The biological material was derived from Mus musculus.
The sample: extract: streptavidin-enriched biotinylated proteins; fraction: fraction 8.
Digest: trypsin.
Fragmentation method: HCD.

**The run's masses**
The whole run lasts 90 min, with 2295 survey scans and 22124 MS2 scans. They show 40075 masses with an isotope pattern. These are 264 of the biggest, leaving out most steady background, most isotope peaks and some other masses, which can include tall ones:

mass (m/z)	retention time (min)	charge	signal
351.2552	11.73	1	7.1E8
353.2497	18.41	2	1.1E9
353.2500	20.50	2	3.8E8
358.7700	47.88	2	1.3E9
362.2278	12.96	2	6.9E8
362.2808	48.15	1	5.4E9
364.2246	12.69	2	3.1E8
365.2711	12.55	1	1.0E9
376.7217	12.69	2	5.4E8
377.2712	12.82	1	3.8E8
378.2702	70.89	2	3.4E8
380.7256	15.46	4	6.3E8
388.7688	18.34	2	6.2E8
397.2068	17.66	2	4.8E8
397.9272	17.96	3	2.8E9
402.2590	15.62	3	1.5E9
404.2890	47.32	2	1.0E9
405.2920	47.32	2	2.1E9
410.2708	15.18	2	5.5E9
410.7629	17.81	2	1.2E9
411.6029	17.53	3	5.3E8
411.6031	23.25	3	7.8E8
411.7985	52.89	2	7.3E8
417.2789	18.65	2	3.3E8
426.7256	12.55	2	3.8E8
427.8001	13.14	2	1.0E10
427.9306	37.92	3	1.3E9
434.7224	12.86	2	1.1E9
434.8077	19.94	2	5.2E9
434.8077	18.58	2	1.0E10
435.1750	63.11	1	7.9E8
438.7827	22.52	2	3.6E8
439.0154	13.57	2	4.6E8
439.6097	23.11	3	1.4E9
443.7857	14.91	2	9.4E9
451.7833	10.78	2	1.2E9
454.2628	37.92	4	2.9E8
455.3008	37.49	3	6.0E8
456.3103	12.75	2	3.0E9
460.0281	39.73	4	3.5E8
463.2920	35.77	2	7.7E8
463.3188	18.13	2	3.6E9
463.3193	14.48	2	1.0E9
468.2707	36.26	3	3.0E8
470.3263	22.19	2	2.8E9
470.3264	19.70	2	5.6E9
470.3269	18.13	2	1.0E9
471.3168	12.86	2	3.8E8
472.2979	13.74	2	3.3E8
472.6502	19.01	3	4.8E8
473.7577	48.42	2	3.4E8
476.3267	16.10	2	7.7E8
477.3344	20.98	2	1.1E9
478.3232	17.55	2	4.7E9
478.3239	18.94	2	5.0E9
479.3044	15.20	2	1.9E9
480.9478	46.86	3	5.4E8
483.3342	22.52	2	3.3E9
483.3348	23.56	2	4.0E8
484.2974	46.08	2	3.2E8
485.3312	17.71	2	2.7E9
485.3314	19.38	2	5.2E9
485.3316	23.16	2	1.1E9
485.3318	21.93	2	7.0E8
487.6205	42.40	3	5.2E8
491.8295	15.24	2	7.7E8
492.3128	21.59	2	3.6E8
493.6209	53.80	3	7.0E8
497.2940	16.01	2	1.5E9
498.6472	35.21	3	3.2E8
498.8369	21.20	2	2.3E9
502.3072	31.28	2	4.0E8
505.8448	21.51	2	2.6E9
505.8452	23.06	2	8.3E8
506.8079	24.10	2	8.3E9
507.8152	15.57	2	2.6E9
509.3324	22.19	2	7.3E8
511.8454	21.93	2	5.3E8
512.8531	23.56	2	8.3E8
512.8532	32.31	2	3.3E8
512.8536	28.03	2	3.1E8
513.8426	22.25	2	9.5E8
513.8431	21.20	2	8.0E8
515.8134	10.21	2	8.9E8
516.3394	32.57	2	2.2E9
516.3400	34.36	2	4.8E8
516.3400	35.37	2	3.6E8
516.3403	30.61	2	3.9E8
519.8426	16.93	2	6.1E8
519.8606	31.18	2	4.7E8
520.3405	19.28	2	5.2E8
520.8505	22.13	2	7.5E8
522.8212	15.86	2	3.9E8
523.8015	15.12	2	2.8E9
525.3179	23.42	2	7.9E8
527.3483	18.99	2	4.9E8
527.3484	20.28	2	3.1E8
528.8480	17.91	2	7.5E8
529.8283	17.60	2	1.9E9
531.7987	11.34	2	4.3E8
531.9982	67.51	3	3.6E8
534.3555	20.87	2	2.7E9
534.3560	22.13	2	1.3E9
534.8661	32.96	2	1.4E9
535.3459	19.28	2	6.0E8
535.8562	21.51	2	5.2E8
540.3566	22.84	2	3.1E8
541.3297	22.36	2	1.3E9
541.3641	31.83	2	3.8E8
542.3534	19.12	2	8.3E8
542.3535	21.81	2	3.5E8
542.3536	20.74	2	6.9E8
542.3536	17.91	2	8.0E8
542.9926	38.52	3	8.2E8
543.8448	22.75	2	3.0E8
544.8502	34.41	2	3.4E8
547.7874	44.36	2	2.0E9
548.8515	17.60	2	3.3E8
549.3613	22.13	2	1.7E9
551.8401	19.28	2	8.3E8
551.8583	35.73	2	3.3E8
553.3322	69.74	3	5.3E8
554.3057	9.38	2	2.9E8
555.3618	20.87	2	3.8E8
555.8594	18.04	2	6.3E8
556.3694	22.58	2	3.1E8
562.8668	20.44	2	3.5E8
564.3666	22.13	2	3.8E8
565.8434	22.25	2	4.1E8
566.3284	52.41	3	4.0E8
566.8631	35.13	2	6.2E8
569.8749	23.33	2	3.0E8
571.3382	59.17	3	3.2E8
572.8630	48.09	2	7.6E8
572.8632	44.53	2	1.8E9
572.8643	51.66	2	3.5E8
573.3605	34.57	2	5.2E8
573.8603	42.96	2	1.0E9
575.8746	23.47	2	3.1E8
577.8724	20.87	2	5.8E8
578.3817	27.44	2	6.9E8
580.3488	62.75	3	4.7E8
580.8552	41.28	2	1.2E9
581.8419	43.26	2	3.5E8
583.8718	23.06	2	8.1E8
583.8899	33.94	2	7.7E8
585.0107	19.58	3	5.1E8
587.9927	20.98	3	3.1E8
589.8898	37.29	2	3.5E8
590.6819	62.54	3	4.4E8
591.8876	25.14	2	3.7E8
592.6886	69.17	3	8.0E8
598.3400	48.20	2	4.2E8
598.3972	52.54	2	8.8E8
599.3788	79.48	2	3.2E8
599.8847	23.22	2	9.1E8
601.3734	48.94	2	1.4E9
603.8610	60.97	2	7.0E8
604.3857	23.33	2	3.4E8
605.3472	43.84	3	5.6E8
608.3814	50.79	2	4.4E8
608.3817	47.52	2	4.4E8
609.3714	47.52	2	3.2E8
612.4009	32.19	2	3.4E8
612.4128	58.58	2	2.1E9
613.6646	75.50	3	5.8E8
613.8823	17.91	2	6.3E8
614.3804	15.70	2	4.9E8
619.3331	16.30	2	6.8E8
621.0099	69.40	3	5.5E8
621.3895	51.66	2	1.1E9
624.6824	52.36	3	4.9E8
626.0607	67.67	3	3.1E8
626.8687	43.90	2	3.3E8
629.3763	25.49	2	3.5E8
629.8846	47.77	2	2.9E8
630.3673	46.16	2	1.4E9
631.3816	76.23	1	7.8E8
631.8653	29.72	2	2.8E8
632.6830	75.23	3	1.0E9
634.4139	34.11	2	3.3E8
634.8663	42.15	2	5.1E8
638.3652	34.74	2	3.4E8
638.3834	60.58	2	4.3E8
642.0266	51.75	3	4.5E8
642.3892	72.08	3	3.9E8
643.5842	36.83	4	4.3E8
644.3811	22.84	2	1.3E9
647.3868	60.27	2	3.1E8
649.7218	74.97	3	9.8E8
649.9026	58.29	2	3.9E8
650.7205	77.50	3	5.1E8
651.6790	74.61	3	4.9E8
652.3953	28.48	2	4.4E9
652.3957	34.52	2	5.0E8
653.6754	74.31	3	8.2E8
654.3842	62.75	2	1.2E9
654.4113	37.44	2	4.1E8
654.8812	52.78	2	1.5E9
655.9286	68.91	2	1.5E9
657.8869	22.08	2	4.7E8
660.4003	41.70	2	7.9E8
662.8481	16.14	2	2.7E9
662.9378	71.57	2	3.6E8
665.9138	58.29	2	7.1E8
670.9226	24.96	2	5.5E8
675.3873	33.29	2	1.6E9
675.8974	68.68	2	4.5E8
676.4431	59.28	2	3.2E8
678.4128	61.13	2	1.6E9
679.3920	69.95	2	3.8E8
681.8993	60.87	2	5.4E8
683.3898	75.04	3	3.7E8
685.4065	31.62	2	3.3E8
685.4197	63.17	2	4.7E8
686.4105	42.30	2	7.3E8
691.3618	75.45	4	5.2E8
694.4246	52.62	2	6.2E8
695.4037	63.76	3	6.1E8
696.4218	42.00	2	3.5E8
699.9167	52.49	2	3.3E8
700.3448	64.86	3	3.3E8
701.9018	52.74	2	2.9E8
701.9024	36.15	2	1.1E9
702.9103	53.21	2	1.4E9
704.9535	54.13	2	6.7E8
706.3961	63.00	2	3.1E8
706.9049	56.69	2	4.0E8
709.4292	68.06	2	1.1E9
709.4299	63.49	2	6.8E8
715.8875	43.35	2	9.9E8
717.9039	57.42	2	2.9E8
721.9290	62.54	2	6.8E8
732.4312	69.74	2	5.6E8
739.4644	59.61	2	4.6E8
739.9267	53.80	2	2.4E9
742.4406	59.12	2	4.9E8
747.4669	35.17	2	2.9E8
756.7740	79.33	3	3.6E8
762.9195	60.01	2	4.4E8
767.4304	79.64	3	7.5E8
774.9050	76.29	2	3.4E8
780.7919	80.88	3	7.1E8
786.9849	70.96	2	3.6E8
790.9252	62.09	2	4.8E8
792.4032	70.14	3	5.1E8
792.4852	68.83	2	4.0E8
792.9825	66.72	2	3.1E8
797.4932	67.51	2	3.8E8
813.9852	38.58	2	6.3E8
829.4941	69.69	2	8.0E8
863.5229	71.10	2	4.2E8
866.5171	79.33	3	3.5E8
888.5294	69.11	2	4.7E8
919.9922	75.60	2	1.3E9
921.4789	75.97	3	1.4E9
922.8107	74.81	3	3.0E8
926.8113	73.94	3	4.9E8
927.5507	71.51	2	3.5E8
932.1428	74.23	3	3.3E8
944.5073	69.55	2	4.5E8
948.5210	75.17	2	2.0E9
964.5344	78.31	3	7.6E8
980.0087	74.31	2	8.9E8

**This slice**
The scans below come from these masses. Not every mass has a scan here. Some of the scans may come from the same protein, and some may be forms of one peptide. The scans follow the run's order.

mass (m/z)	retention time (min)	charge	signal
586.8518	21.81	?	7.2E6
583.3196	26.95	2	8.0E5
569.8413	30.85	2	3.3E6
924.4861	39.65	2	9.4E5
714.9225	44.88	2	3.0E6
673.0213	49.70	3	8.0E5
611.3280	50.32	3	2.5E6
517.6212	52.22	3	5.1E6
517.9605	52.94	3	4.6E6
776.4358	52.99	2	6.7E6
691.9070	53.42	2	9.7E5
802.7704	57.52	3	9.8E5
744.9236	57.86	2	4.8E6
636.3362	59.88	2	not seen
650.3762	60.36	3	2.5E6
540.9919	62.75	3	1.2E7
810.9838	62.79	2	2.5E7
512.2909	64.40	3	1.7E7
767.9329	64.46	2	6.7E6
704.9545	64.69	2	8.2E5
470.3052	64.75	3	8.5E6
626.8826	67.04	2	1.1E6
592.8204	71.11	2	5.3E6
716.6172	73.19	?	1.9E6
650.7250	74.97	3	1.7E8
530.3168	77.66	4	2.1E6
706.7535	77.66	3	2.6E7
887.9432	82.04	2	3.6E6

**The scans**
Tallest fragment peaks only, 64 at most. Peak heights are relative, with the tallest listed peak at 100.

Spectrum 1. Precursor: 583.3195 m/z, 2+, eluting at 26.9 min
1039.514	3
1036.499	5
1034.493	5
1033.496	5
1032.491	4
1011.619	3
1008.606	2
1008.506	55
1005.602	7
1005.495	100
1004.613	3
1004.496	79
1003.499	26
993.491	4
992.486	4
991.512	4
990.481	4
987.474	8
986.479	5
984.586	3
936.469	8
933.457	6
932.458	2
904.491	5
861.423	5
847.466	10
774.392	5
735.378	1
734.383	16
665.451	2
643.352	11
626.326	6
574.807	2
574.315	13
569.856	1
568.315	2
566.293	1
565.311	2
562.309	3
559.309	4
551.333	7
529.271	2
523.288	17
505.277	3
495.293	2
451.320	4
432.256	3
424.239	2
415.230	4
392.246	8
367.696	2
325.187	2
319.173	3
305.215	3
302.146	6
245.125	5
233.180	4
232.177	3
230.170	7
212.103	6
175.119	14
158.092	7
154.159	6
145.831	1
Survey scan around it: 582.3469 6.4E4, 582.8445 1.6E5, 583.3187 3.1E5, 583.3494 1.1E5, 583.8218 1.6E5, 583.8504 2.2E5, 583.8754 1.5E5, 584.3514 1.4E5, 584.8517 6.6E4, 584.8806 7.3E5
Peak assignments:
mz,ion
523.288,b2
734.383,b4
175.119,y1
574.315,prec-H2O^2
643.352,y6
847.466,b5
392.246,b1
158.092,y1-NH3
626.326,y6-NH3
302.146,y3-NH3
774.392,y7
904.491,b6
245.125,y2-NH3
415.230,y4-NH3
991.512,b7
305.215,whole tag
432.256,y4
319.173,y3
505.277,b2-H2O
529.271,y5-NH3
325.187,int. PNL
574.807,prec-NH3^2
495.293,a2
Call: [+304.2071]-SMPNLGSR
Confidence in the match: 0.99
Source protein: Adhesion G protein-coupled receptor L3 (Adgrl3, Q80TS3)

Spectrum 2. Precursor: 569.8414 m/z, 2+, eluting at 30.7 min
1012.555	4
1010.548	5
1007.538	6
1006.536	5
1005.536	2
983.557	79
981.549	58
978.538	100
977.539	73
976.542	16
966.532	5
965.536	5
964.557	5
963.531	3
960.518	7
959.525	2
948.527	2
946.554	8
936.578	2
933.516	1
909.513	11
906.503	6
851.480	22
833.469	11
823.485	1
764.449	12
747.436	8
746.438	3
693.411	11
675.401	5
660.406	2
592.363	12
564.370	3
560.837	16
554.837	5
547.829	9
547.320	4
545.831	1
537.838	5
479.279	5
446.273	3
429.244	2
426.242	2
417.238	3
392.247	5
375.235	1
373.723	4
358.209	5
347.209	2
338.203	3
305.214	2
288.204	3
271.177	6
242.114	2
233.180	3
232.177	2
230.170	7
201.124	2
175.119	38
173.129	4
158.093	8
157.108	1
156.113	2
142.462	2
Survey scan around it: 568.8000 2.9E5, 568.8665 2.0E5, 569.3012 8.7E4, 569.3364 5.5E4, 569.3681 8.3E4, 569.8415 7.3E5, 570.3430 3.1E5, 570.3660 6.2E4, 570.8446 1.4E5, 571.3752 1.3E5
Peak assignments:
mz,ion
175.119,y1
851.480,b6
560.837,prec-H2O^2
764.449,b5
592.363,b3
833.469,b6-H2O
693.411,b4
158.093,y1-NH3
747.436,y7
946.554,b7-H2O
271.177,y2-NH3
964.557,b7
358.209,y3-NH3
479.279,b2
392.247,b1
675.401,b4-H2O
547.320,y5
446.273,y4
288.204,y2
746.438,b5-H2O
564.370,a3
660.406,y6
305.214,whole tag
429.244,y4-NH3
375.235,y3
823.485,a6
157.108,y1-H2O
Call: [+304.2071]-SSITASLR
Confidence in the match: 0.99
Source protein: Tubulin alpha-1A chain (Tuba1a, P68369) (or a close relative)

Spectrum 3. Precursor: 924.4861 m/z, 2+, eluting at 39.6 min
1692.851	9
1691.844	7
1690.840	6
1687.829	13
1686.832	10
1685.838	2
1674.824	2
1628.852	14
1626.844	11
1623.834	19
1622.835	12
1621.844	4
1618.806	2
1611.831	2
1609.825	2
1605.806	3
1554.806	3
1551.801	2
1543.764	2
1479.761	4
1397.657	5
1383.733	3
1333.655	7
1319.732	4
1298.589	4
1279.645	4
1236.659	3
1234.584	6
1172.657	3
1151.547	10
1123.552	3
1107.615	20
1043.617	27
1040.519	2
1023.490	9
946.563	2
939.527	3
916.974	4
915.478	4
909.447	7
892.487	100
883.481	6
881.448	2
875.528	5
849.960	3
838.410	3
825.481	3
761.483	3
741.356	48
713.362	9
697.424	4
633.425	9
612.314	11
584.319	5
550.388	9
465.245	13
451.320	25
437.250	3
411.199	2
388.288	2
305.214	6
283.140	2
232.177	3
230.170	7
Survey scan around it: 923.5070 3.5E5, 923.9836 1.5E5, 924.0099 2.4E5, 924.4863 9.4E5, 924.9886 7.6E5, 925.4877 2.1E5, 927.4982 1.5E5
Peak assignments:
mz,ion
892.487,prec-CH4SO^2
741.356,b3
1043.617,y7-CH4SO
451.320,y1
1107.615,y7
465.245,b1
612.314,b2
1151.547,b7
713.362,a3
550.388,y2
1023.490,b6
633.425,y3-CH4SO
909.447,b5
1333.655,b9-CH4SO
1234.584,b8-CH4SO
305.214,whole tag
1397.657,b9
584.319,a2
875.528,y5-CH4SO
1298.589,b8
697.424,y3
1319.732,y9-CH4SO
915.478,prec-H2O^2
437.250,a1
1383.733,y9
1172.657,y8-CH4SO
1123.552,a7
939.527,y5
761.483,y4-CH4SO
838.410,b4
1236.659,y8
825.481,y4
881.448,a5
946.563,y6-CH4SO
411.199,int. PANQ
283.140,int. PAN
Call: [+304.2071]-C[+57.0215]FEPANQM[+15.9949]VK[+304.2071]
Confidence in the match: 0.99
Source protein: Tubulin alpha-1A chain (Tuba1a, P68369) (or a close relative)

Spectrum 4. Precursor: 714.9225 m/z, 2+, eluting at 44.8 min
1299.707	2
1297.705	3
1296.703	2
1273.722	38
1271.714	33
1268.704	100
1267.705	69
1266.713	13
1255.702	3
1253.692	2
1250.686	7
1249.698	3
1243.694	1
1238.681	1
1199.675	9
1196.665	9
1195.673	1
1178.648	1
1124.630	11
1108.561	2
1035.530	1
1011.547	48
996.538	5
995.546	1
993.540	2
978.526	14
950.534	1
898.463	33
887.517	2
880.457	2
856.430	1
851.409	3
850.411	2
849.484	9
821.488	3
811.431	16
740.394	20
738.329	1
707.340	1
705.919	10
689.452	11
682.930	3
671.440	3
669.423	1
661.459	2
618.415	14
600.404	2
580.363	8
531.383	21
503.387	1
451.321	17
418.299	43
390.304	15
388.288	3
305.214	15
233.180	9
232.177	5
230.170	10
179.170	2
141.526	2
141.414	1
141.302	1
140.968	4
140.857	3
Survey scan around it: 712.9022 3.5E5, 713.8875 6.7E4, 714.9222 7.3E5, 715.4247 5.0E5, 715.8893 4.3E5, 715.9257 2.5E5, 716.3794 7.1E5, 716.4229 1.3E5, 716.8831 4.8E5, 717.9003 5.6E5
Peak assignments:
mz,ion
1011.547,y6
418.299,b1
898.463,y5
531.383,b2
740.394,y3
451.321,y1
811.431,y4
305.214,whole tag
390.304,a1
618.415,b3
978.526,b6
689.452,b4
705.919,prec-H2O^2
849.484,b5
580.363,y2
671.440,b4-H2O
821.488,a5
600.404,b3-H2O
993.540,y6-H2O
661.459,a4
880.457,y5-H2O
950.534,a6
503.387,a2
Call: [+304.2071]-ILSAC[+57.0215]EK[+304.2071]
Confidence in the match: 0.99
Source protein: Coatomer subunit alpha (Copa, Q8CIE6)

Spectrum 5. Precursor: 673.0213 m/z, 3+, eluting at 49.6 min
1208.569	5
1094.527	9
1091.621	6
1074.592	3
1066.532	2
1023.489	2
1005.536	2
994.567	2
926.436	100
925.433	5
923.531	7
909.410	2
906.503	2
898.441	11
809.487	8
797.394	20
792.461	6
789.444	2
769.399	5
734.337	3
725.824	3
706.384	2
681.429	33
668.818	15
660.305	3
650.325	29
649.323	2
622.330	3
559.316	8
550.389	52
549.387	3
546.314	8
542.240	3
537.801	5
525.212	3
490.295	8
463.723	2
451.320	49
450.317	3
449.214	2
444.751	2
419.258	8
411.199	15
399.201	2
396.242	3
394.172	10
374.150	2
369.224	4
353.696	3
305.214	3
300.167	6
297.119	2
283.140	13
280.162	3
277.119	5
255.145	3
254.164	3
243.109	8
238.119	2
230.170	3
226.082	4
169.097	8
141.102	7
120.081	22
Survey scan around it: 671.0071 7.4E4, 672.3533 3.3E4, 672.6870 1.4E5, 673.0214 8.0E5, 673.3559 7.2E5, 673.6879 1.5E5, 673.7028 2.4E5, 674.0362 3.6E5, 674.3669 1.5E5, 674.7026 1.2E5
Against scan 3, the neutral mass is about 169.08 Da heavier. Recurring here: that scan's y1 and y2. Moved by the same mass: that scan's y4 to 994.567 (y6 here).
Peak assignments:
mz,ion
926.436,b5
550.389,y2
451.320,y1
681.429,y3
650.325,b3
120.081,immonium F
797.394,b4
411.199,int. PANQ
283.140,int. PAN
898.441,a5
1094.527,b7
546.314,y7^2
169.097,int. PA
243.109,int. NQ
490.295,b2
809.487,y4
419.258,b1
923.531,y5
141.102,int. PA-CO
1091.621,y7
792.461,y4-NH3
769.399,a4
537.801,y7-NH3^2
277.119,int. FE
1208.569,b8
305.214,whole tag
1074.592,y7-NH3
542.240,int. PANQM
622.330,a3
994.567,y6
374.150,int. NQM
1066.532,a7
1023.489,b6
906.503,y5-NH3
909.410,b5-NH3
Call: [+304.2071]-NAC[+57.0215]FEPANQMVK[+304.2071]
Confidence in the match: 0.99
Source protein: Tubulin alpha-1A chain (Tuba1a, P68369) (or a close relative)

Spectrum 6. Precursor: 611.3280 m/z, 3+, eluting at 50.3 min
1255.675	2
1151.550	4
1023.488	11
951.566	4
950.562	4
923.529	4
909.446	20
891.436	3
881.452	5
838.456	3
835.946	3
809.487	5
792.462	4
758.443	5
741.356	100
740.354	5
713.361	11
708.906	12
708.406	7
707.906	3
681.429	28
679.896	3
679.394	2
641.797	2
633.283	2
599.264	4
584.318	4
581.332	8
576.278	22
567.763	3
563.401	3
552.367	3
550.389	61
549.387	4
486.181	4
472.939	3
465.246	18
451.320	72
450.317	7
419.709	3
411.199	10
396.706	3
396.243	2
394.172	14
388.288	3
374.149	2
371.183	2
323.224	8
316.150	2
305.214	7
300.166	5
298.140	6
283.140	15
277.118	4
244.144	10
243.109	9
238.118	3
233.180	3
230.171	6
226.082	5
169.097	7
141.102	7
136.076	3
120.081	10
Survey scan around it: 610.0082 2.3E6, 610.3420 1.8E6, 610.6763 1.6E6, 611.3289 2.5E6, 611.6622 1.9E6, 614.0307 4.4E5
Compared with scan 3, the neutral mass is about 16.00 Da lighter. Recurring here: that scan's b1, b3, b5, b6, b7, y1 and y2. Moved by the same mass: that scan's y3 to 681.429, y4 to 809.487, y5 to 923.529.
Peak assignments:
mz,ion
741.356,b3
451.320,y1
550.389,y2
681.429,y3
909.446,b5
465.246,b1
283.140,int. PAN
713.361,a3
1023.488,b6
120.081,immonium F
411.199,int. PANQ
243.109,int. NQ
305.214,whole tag
141.102,int. PA-CO
169.097,int. PA
298.140,int. EPA
809.487,y4
881.452,a5
792.462,y4-NH3
1151.550,b7
923.529,y5
277.118,int. FE
584.318,a2
891.436,b5-H2O
374.149,int. NQM
Call: [+304.2071]-C[+57.0215]FEPANQMVK[+304.2071]
Confidence in the match: 0.99
Source protein: Tubulin alpha-1A chain (Tuba1a, P68369) (or a close relative)

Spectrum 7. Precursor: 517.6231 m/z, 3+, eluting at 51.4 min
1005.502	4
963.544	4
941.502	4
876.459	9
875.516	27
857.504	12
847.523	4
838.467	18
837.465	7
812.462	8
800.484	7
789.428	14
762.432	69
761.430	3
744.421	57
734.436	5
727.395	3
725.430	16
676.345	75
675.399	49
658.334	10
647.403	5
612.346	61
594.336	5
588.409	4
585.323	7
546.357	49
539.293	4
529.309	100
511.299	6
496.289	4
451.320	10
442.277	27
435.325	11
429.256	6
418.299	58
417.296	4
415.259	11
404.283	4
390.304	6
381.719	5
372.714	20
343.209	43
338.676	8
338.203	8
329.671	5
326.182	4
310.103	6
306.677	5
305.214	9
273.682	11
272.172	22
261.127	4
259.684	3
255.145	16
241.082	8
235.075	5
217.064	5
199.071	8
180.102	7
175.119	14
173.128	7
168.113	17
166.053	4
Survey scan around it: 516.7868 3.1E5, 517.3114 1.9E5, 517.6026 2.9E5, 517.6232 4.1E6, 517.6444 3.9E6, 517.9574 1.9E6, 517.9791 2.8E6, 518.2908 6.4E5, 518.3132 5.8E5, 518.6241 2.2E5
Peak assignments:
mz,ion
529.309,y5
676.345,y6
762.432,b4
612.346,y6-CH4SO
418.299,b1
744.421,b4-H2O
546.357,b2
675.399,b3
343.209,y3
875.516,b5
442.277,y4
272.172,y2
725.430,y7-CH4SO
255.145,y2-NH3
789.428,y7
175.119,y1
857.504,b5-H2O
658.334,y6-H2O
876.459,y8
305.214,whole tag
338.676,y6^2
812.462,y8-CH4SO
511.299,y5-H2O
390.304,a1
217.064,int. M[+15.9949]S-H2O
329.671,y6-H2O^2
734.436,a4
306.677,y6-CH4SO^2
235.075,int. M[+15.9949]S
647.403,a3
847.523,a5
941.502,y9-CH4SO
326.182,y3-NH3
1005.502,y9
496.289,prec-CH4SO^3
261.127,int. LM[+15.9949]
Call: [+304.2071]-LQESLM[+15.9949]SVAPR
Confidence in the match: 0.99
Source protein: 4-aminobutyrate aminotransferase, mitochondrial (Abat, P61922)

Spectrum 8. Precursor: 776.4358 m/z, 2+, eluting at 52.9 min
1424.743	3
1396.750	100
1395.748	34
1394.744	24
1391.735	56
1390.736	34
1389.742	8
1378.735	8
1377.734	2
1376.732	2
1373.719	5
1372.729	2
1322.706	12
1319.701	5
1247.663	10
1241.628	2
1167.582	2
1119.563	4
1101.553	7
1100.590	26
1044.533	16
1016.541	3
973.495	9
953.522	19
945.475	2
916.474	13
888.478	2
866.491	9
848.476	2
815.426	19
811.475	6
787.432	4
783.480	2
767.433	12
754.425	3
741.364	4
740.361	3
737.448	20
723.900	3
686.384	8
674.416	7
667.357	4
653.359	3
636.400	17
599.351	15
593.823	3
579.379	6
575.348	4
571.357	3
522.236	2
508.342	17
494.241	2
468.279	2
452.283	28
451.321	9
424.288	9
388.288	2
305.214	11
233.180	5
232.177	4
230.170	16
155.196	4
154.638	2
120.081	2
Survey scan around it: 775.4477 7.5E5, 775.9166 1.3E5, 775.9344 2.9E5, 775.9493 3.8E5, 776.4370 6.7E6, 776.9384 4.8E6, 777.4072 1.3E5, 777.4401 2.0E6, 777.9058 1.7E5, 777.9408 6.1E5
Peak assignments:
mz,ion
452.283,b1
1100.590,y8
737.448,y5
815.426,b4
953.522,y7
636.400,y4
508.342,y2
1044.533,b7
599.351,b2
916.474,b5
767.433,prec-H2O^2
305.214,whole tag
424.288,a1
451.321,y1
973.495,b6
866.491,y6
686.384,b3
1101.553,b8
579.379,y3
787.432,a4
1016.541,a7
571.357,a2
848.476,y6-H2O
120.081,immonium F
888.478,a5
Call: [+304.2071]-FFSETGAGK[+304.2071]
Confidence in the match: 0.99
Source protein: Tubulin alpha-1A chain (Tuba1a, P68369) (or a close relative)

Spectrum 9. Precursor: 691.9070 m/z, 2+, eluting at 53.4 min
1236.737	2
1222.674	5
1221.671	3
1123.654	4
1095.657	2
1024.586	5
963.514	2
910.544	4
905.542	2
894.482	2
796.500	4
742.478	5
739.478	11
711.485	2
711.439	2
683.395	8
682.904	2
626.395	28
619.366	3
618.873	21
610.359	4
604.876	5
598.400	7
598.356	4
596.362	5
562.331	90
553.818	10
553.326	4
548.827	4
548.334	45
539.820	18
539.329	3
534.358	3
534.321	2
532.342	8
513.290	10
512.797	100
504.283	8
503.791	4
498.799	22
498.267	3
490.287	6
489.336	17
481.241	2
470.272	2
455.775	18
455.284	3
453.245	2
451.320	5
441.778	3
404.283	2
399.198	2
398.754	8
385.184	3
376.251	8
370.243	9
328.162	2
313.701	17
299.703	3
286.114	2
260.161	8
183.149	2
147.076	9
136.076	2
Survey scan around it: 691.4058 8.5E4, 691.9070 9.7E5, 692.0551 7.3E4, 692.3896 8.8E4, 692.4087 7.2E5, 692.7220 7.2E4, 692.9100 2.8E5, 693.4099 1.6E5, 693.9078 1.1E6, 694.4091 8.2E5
Peak assignments:
mz,ion
512.797,b7^2
562.331,b8^2
626.395,b3
618.873,b9^2
455.775,b6^2
489.336,b2
739.478,b4
553.818,b8-NH3^2
147.076,y1
504.283,y9^2
376.251,b1
683.395,prec-NH3^2
398.754,b5^2
260.161,y2
598.400,a3
1024.586,b7
796.500,b5
610.359,b9-NH3^2
553.326,b8-H2O^2
1123.654,b8
910.544,b6
503.791,b7-H2O^2
385.184,int. GNNV
399.198,int. LGNN
711.485,a4
894.482,y8
682.904,prec-H2O^2
328.162,int. NNV
1095.657,a8
286.114,int. GNN
1236.737,b9
Call: [+304.2071]-ALHLGNNVLQ
Confidence in the match: 0.99
Source protein: Volume-regulated anion channel subunit LRRC8A (Lrrc8a, Q80WG5)

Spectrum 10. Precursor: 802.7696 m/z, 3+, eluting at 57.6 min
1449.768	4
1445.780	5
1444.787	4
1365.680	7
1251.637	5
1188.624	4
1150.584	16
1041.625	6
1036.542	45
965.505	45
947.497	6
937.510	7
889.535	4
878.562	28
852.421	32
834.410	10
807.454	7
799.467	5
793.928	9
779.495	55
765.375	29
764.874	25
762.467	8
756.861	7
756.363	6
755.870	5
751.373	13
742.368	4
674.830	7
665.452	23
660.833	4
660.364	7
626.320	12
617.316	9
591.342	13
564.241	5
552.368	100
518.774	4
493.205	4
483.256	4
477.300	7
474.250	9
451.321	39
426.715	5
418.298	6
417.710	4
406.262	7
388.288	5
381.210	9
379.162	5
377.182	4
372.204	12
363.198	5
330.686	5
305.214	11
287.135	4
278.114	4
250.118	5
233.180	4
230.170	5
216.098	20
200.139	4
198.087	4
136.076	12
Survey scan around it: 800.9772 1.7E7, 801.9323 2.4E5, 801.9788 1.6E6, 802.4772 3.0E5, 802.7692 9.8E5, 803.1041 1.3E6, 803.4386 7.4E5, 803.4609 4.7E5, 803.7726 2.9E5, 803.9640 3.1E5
Peak assignments:
mz,ion
552.368,y2
779.495,y4
965.505,b6
1036.542,b7
451.321,y1
852.421,b5
878.562,y5
665.452,y3
216.098,int. NT
1150.584,b8
591.342,b3
751.373,b4
136.076,immonium Y
305.214,whole tag
834.410,b5-H2O
762.467,y4-NH3
477.300,b2
1365.680,b10
406.262,b1
937.510,a6
947.497,b6-H2O
1041.625,y6
379.162,int. TNY
1251.637,b9
250.118,int. NY-CO
278.114,int. NY
377.182,int. NYV
493.205,int. NTNY
198.087,int. NT-H2O
287.135,int. ANT
Call: [+304.2071]-TANC[+57.0215]TLANTNYVNITK[+304.2071]
Confidence in the match: 0.99
Source protein: Potassium voltage-gated channel subfamily A member 2 (Kcna2, P63141)

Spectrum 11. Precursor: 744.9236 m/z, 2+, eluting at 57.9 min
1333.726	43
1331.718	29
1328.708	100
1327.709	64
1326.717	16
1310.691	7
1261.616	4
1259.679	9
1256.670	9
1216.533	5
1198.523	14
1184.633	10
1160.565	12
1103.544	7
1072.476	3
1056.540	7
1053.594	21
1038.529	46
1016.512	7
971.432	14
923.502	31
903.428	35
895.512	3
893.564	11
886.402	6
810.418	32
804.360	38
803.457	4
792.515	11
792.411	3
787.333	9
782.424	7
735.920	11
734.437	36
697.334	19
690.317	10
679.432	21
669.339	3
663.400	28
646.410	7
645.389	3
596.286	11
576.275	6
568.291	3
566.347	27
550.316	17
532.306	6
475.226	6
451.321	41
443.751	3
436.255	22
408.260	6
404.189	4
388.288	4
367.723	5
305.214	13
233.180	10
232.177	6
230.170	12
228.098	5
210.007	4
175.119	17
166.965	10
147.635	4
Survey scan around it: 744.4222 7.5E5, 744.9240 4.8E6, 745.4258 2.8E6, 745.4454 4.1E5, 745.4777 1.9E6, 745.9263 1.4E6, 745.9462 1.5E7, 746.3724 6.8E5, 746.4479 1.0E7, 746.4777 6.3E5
Peak assignments:
mz,ion
1038.529,b6
451.321,y1
810.418,b4
923.502,b5
566.347,y2
436.255,b1
1053.594,y6
679.432,y3
697.334,b3
305.214,whole tag
735.920,prec-H2O^2
792.515,y4
893.564,y5
596.286,b2
782.424,a4
408.260,a1
669.339,a3
792.411,b4-H2O
895.512,a5
568.291,a2
Call: [+304.2071]-MC[+57.0215]TLIDK[+304.2071]
Confidence in the match: 0.99
Source protein: Coatomer subunit alpha (Copa, Q8CIE6)

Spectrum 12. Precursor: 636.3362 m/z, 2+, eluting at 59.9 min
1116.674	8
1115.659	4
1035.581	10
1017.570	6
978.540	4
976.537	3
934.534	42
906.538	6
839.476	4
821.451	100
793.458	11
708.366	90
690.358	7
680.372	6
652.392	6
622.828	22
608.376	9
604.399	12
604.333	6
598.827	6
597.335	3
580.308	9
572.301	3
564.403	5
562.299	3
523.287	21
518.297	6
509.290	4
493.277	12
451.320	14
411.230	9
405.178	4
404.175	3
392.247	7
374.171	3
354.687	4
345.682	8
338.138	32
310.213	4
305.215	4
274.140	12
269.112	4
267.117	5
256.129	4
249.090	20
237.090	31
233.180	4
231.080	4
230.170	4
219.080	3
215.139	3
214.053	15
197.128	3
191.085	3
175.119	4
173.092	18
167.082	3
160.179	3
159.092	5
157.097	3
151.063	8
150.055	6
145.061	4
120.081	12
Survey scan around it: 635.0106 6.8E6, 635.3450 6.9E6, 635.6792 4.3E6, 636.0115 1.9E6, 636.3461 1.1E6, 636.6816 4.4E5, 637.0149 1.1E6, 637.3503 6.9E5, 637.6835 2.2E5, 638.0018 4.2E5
Peak assignments:
mz,ion
821.451,b5
708.366,b4
934.534,b6
338.138,y3
237.090,y2
249.090,int. TM[+15.9949]
173.092,y2-CH4SO
493.277,b2
274.140,y3-CH4SO
793.458,a5
1035.581,b7
580.308,b3
690.358,b4-H2O
1017.570,b7-H2O
906.538,a6
680.372,a4
604.333,prec-CH4SO^2
231.080,int. TM[+15.9949]-H2O
305.215,whole tag
197.128,int. IT-H2O
215.139,int. IT
562.299,b3-H2O
219.080,y2-H2O
Call: [+304.2071]-GMSQLITM[+15.9949]A
Confidence in the match: 0.99
Source protein: 4-aminobutyrate aminotransferase, mitochondrial (Abat, P61922)

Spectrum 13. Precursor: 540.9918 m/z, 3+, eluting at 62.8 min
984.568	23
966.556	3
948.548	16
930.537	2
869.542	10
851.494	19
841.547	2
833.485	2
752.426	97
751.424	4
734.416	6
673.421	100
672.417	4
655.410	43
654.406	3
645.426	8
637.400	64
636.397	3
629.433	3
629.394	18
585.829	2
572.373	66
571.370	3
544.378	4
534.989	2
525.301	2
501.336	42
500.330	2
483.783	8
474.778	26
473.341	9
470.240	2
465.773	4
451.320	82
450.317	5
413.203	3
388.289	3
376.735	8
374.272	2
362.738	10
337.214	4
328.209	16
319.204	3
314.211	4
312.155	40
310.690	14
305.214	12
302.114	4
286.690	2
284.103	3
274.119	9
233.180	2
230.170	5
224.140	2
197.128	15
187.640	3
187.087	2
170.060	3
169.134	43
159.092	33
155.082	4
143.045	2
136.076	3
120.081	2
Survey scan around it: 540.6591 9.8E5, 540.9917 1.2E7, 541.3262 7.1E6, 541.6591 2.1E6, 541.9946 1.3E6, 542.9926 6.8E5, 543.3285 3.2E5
Peak assignments:
mz,ion
673.421,b4
752.426,y3
451.320,y1
572.373,b3
637.400,y2
169.134,int. PV-CO
655.410,b4-H2O
501.336,b2
312.155,int. PVD
159.092,immonium W
474.778,y5^2
984.568,b7
851.494,y4
948.548,y5
197.128,int. PV
310.690,y2-NH3^2
305.214,whole tag
869.542,b6
274.119,int. DW-CO
473.341,a2
645.426,a4
734.416,y3-H2O
302.114,int. DW
544.378,a3
465.773,y5-H2O^2
413.203,int. TPVD
319.204,y2^2
966.556,b7-H2O
525.301,y6^2
534.989,prec-H2O^3
930.537,y5-H2O
374.272,a1
833.485,y4-H2O
841.547,a6
Call: [+304.2071]-PVATPVDWK[+304.2071]
Confidence in the match: 0.99
Source protein: Peroxiredoxin-6 (Prdx6, O08709)

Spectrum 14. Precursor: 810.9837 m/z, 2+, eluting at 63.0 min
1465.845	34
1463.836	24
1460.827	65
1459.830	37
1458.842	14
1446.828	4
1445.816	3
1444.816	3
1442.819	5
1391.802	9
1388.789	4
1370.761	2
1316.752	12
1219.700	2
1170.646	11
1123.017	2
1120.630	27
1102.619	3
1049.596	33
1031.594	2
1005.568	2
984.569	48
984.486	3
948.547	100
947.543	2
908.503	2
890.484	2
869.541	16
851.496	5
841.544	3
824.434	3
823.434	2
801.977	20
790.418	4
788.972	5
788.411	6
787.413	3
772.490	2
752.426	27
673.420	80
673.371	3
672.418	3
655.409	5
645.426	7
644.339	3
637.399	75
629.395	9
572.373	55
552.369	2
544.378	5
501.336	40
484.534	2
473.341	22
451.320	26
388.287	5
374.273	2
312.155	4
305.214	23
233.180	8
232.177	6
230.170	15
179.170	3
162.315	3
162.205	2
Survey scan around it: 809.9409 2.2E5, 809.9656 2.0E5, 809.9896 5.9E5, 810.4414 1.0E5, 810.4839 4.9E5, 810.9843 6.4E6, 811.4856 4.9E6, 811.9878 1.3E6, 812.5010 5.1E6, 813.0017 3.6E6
The same neutral mass as scan 13, in a different charge state and at about the same time. Shared peaks include scan 13's b4, b6, b7, y1, y2, y3, y4 and y5.
Peak assignments:
mz,ion
948.547,y5
673.420,b4
637.399,y2
572.373,b3
984.569,b7
501.336,b2
1049.596,y6
752.426,y3
1120.630,y7
451.320,y1
305.214,whole tag
473.341,a2
801.977,prec-H2O^2
869.541,b6
1170.646,b8
645.426,a4
851.496,y4
655.409,b4-H2O
544.378,a3
312.155,int. PVD
841.544,a6
1102.619,y7-H2O
374.273,a1
1031.594,y6-H2O
1219.700,y8
Call: [+304.2071]-PVATPVDWK[+304.2071]
Confidence in the match: 0.99
Source protein: Peroxiredoxin-6 (Prdx6, O08709)

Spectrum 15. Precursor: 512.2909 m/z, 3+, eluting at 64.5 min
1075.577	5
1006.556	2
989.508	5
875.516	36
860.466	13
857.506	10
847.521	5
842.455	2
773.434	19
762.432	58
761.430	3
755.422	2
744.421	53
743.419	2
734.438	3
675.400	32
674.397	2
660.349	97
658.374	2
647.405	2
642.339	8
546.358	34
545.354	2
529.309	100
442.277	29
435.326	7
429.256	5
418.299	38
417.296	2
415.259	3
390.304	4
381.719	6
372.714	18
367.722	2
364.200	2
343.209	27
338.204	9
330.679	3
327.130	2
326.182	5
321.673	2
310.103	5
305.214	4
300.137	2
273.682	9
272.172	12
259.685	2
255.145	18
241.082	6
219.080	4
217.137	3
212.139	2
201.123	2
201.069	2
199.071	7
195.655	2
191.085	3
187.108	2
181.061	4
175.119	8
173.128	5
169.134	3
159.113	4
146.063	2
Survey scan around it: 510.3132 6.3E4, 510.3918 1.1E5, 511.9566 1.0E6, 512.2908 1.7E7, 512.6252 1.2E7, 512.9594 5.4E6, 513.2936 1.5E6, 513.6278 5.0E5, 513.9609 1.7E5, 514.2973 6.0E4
Against scan 7, this peptide measures about 16.00 Da lighter. Shared peaks include scan 7's b3, b4, b5, y1, y2, y3, y4 and y5. Moved by the same mass, divided by the ion's charge: that scan's y6 to 660.349, y6^2 to 330.679, y7 to 773.434, y8 to 860.466, y9 to 989.508.
Peak assignments:
mz,ion
529.309,y5
660.349,y6
762.432,b4
744.421,b4-H2O
418.299,b1
875.516,b5
546.358,b2
675.400,b3
442.277,y4
343.209,y3
773.434,y7
255.145,y2-NH3
860.466,y8
272.172,y2
857.506,b5-H2O
175.119,y1
642.339,y6-H2O
326.182,y3-NH3
847.521,a5
989.508,y9
173.128,int. SL-CO
1075.577,b7-H2O
305.214,whole tag
219.080,int. MS
159.113,int. SV-CO
390.304,a1
734.438,a4
330.679,y6^2
191.085,int. MS-CO
647.405,a3
842.455,y8-H2O
1006.556,b6
755.422,y7-H2O
201.069,int. MS-H2O
321.673,y6-H2O^2
201.123,int. SL
187.108,int. SV
658.374,b3-NH3
Call: [+304.2071]-LQESLMSVAPR
Confidence in the match: 0.99
Source protein: 4-aminobutyrate aminotransferase, mitochondrial (Abat, P61922)

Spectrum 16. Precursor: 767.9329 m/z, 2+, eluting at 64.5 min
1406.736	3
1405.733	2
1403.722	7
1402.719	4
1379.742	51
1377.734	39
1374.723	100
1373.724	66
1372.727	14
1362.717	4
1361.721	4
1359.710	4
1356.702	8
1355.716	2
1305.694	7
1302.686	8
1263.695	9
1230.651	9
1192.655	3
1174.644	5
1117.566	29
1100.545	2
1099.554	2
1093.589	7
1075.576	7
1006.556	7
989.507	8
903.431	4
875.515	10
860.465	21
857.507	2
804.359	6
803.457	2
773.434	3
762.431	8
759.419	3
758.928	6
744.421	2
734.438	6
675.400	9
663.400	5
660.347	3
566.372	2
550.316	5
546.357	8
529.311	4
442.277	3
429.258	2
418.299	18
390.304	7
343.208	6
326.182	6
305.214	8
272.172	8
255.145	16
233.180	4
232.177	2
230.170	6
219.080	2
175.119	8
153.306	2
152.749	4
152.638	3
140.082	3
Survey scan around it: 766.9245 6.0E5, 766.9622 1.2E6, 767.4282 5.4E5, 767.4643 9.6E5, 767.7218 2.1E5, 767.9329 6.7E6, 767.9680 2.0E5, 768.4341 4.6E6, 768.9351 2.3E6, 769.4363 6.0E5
The same neutral mass as scan 15, in a different charge state and at about the same time. The peaks in common include scan 15's y2, y3, y4, y5, y6, y7, y8 and y9.
Peak assignments:
mz,ion
1117.566,y10
860.465,y8
418.299,b1
255.145,y2-NH3
875.515,b5
1263.695,b9
675.400,b3
272.172,y2
762.431,b4
175.119,y1
989.507,y9
305.214,whole tag
546.357,b2
1006.556,b6
390.304,a1
1075.576,b7-H2O
1093.589,b7
343.208,y3
326.182,y3-NH3
758.928,prec-H2O^2
734.438,a4
1174.644,b8-H2O
529.311,y5
660.347,y6
759.419,prec-NH3^2
1192.655,b8
773.434,y7
442.277,y4
744.421,b4-H2O
857.507,b5-H2O
1100.545,y10-NH3
1099.554,y10-H2O
Call: [+304.2071]-LQESLMSVAPR
Confidence in the match: 0.99
Source protein: 4-aminobutyrate aminotransferase, mitochondrial (Abat, P61922)

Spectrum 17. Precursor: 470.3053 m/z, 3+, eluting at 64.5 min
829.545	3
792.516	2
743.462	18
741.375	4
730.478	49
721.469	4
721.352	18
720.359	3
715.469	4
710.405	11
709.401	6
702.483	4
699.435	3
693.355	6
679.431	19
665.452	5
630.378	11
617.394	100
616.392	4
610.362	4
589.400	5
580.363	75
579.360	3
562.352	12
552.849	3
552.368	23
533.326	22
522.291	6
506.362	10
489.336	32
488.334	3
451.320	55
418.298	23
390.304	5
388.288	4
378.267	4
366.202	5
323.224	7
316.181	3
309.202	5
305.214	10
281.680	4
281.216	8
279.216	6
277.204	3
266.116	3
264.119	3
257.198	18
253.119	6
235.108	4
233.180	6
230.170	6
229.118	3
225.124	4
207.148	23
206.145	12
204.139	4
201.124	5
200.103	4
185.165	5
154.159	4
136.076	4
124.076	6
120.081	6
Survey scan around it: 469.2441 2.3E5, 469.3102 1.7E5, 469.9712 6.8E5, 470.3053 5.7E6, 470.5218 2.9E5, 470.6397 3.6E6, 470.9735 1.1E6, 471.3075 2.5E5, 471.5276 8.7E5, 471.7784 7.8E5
Peak assignments:
mz,ion
617.394,b3
580.363,y2
451.320,y1
730.478,b4
489.336,b2
418.298,b1
679.431,y3
562.352,y2-H2O
305.214,whole tag
201.124,int. VE-CO
390.304,a1
589.400,a3
702.483,a4
281.680,y2-H2O^2
200.103,int. AQ
229.118,int. VE
829.545,b5
792.516,y4
Call: [+304.2071]-LAQLVEK[+304.2071]
Confidence in the match: 0.90
Source protein: Syntaxin-binding protein 3 (Stxbp3, Q60770)

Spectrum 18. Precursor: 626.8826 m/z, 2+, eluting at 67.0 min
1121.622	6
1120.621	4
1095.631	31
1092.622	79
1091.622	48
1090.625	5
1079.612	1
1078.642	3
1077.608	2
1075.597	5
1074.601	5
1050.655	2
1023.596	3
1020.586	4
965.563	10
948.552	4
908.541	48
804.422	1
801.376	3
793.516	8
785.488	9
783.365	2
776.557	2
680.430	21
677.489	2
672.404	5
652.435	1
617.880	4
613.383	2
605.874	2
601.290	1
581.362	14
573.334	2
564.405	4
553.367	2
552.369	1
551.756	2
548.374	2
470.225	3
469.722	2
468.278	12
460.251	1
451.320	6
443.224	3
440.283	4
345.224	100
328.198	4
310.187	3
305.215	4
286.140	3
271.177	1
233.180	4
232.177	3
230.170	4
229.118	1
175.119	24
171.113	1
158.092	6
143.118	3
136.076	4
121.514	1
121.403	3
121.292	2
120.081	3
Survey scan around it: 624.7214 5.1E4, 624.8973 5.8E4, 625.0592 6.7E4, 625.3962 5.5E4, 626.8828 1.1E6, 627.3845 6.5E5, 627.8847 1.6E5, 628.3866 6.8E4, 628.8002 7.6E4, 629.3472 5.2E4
Peak assignments:
mz,ion
345.224,y3
908.541,b5
175.119,y1
680.430,b3
581.362,b2
468.278,b1
965.563,b6
785.488,y7
793.516,b4
158.092,y1-NH3
672.404,y6
328.198,y3-NH3
305.215,whole tag
440.283,a1
617.880,prec-H2O^2
136.076,immonium Y
443.224,y4-NH3
1078.642,b7
143.118,int. GL-CO
286.140,int. IDG
573.334,y5
553.367,a2
1050.655,a7
271.177,y2-NH3
171.113,int. GL
460.251,y4
652.435,a3
229.118,int. ID
Call: [+304.2071]-YIVIDGLR
Confidence in the match: 0.99
Source protein: Volume-regulated anion channel subunit LRRC8A (Lrrc8a, Q80WG5)

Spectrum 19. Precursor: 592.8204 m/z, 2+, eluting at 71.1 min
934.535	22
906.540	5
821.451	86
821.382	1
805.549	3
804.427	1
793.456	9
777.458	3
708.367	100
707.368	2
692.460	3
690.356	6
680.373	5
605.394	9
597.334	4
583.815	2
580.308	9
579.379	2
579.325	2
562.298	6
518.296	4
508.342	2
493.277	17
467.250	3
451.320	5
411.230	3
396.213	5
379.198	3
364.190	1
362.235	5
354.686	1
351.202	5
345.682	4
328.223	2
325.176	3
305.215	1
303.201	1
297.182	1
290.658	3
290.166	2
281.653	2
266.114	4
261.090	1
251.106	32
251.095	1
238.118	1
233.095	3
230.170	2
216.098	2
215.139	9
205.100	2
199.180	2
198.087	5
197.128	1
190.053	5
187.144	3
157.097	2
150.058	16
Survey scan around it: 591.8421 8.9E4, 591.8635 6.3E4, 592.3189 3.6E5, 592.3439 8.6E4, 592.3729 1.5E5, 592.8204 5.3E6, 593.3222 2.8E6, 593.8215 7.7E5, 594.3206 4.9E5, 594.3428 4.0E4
Against scan 12, the neutral mass is about 87.03 Da lighter. Shared peaks include scan 12's b2, b3, b4, b5 and b6. Shifted by that mass: that scan's y2 to 150.058 (y1 here), y3 to 251.106 (y2 here).
Peak assignments:
mz,ion
708.367,b4
821.451,b5
251.106,y2
934.535,b6
493.277,b2
150.058,y1
215.139,int. IT
793.456,a5
580.308,b3
562.298,b3-H2O
690.356,b4-H2O
362.235,b1
680.373,a4
198.087,int. SQ-H2O
906.540,a6
233.095,y2-H2O
187.144,int. IT-CO
216.098,int. SQ
328.223,int. LIT
583.815,prec-H2O^2
197.128,int. IT-H2O
804.427,b5-NH3
305.215,whole tag
364.190,y3
Call: [+304.2071]-GMSQLITM
Confidence in the match: 0.99
Source protein: 4-aminobutyrate aminotransferase, mitochondrial (Abat, P61922)

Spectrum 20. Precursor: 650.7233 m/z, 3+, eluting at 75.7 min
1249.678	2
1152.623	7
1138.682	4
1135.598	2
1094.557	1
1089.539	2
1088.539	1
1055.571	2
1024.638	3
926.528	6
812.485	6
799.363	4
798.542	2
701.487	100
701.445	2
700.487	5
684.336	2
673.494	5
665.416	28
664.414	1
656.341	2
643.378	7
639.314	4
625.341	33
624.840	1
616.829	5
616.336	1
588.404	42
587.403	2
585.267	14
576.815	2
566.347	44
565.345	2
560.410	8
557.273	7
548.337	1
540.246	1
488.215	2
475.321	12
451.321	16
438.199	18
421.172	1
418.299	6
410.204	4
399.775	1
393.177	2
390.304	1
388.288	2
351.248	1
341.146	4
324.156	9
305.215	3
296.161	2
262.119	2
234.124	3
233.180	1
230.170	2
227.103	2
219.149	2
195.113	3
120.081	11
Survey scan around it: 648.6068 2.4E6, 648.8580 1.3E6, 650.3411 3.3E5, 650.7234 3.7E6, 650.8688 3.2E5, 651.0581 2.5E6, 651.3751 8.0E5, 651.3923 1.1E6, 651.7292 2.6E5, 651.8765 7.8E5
Peak assignments:
mz,ion
701.487,b4
566.347,y2
588.404,b3
625.341,y8^2
665.416,y3
438.199,int. PPEN
451.321,y1
585.267,int. PPENF
475.321,b2
120.081,immonium F
324.156,int. PPE
560.410,a3
1152.623,y7
812.485,y4
418.299,b1
926.528,y5
616.829,y8-NH3^2
673.494,a4
1138.682,b8
341.146,int. PEN
1024.638,b7
234.124,int. NF-CO
195.113,int. PP
305.215,whole tag
227.103,int. PE
576.815,y7^2
1055.571,y6
684.336,int. PPENFV
262.119,int. NF
1135.598,y7-NH3
798.542,b5
488.215,int. PENF
1249.678,y8
390.304,a1
616.336,y8-H2O^2
548.337,y2-H2O
Call: [+304.2071]-LGILPPENFVDK[+304.2071]
Confidence in the match: 0.99
Source protein: 4-aminobutyrate aminotransferase, mitochondrial (Abat, P61922)

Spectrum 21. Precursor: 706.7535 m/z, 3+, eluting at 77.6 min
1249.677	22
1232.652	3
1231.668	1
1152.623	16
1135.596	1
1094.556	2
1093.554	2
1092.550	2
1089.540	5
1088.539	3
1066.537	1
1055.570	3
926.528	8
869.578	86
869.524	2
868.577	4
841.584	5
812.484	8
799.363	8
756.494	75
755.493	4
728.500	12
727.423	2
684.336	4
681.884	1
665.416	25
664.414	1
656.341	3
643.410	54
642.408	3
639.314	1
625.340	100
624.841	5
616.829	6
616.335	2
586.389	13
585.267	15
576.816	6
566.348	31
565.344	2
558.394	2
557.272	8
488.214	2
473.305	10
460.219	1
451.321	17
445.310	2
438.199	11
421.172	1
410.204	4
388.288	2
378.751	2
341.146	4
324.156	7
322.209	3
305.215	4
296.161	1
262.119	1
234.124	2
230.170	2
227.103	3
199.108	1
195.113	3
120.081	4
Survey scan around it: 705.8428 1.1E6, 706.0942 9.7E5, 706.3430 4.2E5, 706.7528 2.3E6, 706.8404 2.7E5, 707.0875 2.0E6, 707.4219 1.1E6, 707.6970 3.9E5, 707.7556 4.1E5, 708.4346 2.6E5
Relative to scan 20, the neutral mass is about 168.09 Da heavier. The peaks in common include that scan's y3, y4, y5, y6, y7, y7^2, y8 and y8^2. Shifted by that mass: that scan's b1 to 586.389 (b3 here), b2 to 643.410 (b4 here), b3 to 756.494 (b5 here), b4 to 869.578 (b6 here).
Peak assignments:
mz,ion
625.340,y8^2
869.578,b6
756.494,b5
643.410,b4
566.348,y2
665.416,y3
1249.677,y8
451.321,y1
1152.623,y7
585.267,int. PPENF
586.389,b3
728.500,a5
438.199,int. PPEN
473.305,b2
812.484,y4
926.528,y5
324.156,int. PPE
616.829,y8-NH3^2
576.816,y7^2
841.584,a6
305.215,whole tag
684.336,int. PPENFV
341.146,int. PEN
120.081,immonium F
1055.570,y6
195.113,int. PP
227.103,int. PE
1232.652,y8-NH3
488.214,int. PENF
558.394,a3
234.124,int. NF-CO
445.310,a2
616.335,y8-H2O^2
1135.596,y7-NH3
681.884,y9^2
199.108,int. PE-CO
262.119,int. NF
1231.668,y8-H2O
Call: [+304.2071]-PALGILPPENFVDK[+304.2071]
Confidence in the match: 0.99
Source protein: 4-aminobutyrate aminotransferase, mitochondrial (Abat, P61922)

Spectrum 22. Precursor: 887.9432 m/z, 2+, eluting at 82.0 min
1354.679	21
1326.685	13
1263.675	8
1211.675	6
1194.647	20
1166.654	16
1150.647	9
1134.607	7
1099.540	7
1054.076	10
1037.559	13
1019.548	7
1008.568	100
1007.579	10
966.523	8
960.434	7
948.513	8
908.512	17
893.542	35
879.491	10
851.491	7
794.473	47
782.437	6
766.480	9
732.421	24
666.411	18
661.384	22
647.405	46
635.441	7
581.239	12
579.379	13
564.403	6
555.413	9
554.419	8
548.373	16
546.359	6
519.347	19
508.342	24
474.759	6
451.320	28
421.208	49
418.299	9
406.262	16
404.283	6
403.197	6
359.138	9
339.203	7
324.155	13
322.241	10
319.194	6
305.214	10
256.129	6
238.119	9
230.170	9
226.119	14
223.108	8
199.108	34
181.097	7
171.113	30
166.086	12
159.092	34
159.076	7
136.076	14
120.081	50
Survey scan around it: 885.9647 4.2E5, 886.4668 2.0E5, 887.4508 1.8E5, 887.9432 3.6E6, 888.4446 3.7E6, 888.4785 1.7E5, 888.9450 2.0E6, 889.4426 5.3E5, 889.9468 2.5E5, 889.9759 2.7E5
Peak assignments:
mz,ion
1008.568,b6
120.081,immonium F
421.208,y4
794.473,b4
647.405,b3
893.542,b5
199.108,int. PT
159.092,immonium W
171.113,int. PT-CO
1354.679,b8
1194.647,b7
519.347,b2
406.262,b1
1166.654,a7
1326.685,a8
324.155,y3
581.239,y5
166.086,y1
305.214,whole tag
766.480,a4
238.119,int. PTG-H2O
359.138,int. C[+57.0215]PT
223.108,y2
181.097,int. PT-H2O
159.076,int. TG
256.129,int. PTG
403.197,y4-H2O
Call: [+304.2071]-TIQFVDWC[+57.0215]PTGF
Confidence in the match: 0.99
Source protein: Tubulin alpha-1A chain (Tuba1a, P68369) (or a close relative)

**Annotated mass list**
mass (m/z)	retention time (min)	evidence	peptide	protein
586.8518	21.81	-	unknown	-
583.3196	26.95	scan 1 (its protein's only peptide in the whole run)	[+304.2071]-SMPNLGSR	Adgrl3 (rests on one peptide)
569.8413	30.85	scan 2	[+304.2071]-SSITASLR	Tuba1a (or a close relative)
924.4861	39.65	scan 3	[+304.2071]-C[+57.0215]FEPANQM[+15.9949]VK[+304.2071]	Tuba1a (or a close relative)
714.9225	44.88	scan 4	[+304.2071]-ILSAC[+57.0215]EK[+304.2071]	Copa
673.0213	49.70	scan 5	[+304.2071]-NAC[+57.0215]FEPANQMVK[+304.2071]	Tuba1a (or a close relative)
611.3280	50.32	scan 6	[+304.2071]-C[+57.0215]FEPANQMVK[+304.2071]	Tuba1a (or a close relative)
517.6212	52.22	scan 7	[+304.2071]-LQESLM[+15.9949]SVAPR	Abat
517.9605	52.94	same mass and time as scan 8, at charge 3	[+304.2071]-FFSETGAGK[+304.2071]	Tuba1a (or a close relative)
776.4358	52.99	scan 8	[+304.2071]-FFSETGAGK[+304.2071]	Tuba1a (or a close relative)
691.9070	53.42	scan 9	[+304.2071]-ALHLGNNVLQ	Lrrc8a
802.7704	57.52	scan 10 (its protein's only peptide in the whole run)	[+304.2071]-TANC[+57.0215]TLANTNYVNITK[+304.2071]	Kcna2 (rests on one peptide)
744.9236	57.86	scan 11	[+304.2071]-MC[+57.0215]TLIDK[+304.2071]	Copa
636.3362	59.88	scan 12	[+304.2071]-GMSQLITM[+15.9949]A	Abat
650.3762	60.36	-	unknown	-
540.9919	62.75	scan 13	[+304.2071]-PVATPVDWK[+304.2071]	Prdx6
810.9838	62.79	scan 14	[+304.2071]-PVATPVDWK[+304.2071]	Prdx6
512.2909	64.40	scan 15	[+304.2071]-LQESLMSVAPR	Abat
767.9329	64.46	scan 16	[+304.2071]-LQESLMSVAPR	Abat
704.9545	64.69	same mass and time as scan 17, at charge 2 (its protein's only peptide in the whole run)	[+304.2071]-LAQLVEK[+304.2071]	Stxbp3 (rests on one peptide)
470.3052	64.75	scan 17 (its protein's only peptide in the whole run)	[+304.2071]-LAQLVEK[+304.2071]	Stxbp3 (rests on one peptide)
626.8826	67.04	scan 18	[+304.2071]-YIVIDGLR	Lrrc8a
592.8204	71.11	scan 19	[+304.2071]-GMSQLITM	Abat
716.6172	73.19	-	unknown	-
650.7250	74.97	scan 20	[+304.2071]-LGILPPENFVDK[+304.2071]	Abat
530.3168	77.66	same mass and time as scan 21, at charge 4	[+304.2071]-PALGILPPENFVDK[+304.2071]	Abat
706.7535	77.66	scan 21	[+304.2071]-PALGILPPENFVDK[+304.2071]	Abat
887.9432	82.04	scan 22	[+304.2071]-TIQFVDWC[+57.0215]PTGF	Tuba1a (or a close relative)

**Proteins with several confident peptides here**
- Scans 2, 3, 5, 6, 8 and 22: 5 peptides of Tubulin alpha-1A chain (Tuba1a, P68369). These scans cover residues 52-60, 236-243, 293-304 and 340-351 of its 451 residues. Each could also come from a close relative.
- Scans 4 and 11: 2 peptides of Coatomer subunit alpha (Copa, Q8CIE6). These scans cover residues 40-46 and 1144-1150 of its 1224 residues.
- Scans 7, 12, 15, 16, 19, 20 and 21: 5 peptides of 4-aminobutyrate aminotransferase, mitochondrial (Abat, P61922). These scans cover residues 129-162 of its 500 residues.
- Scans 9 and 18: 2 peptides of Volume-regulated anion channel subunit LRRC8A (Lrrc8a, Q80WG5). These scans cover residues 534-541 and 735-744 of its 810 residues.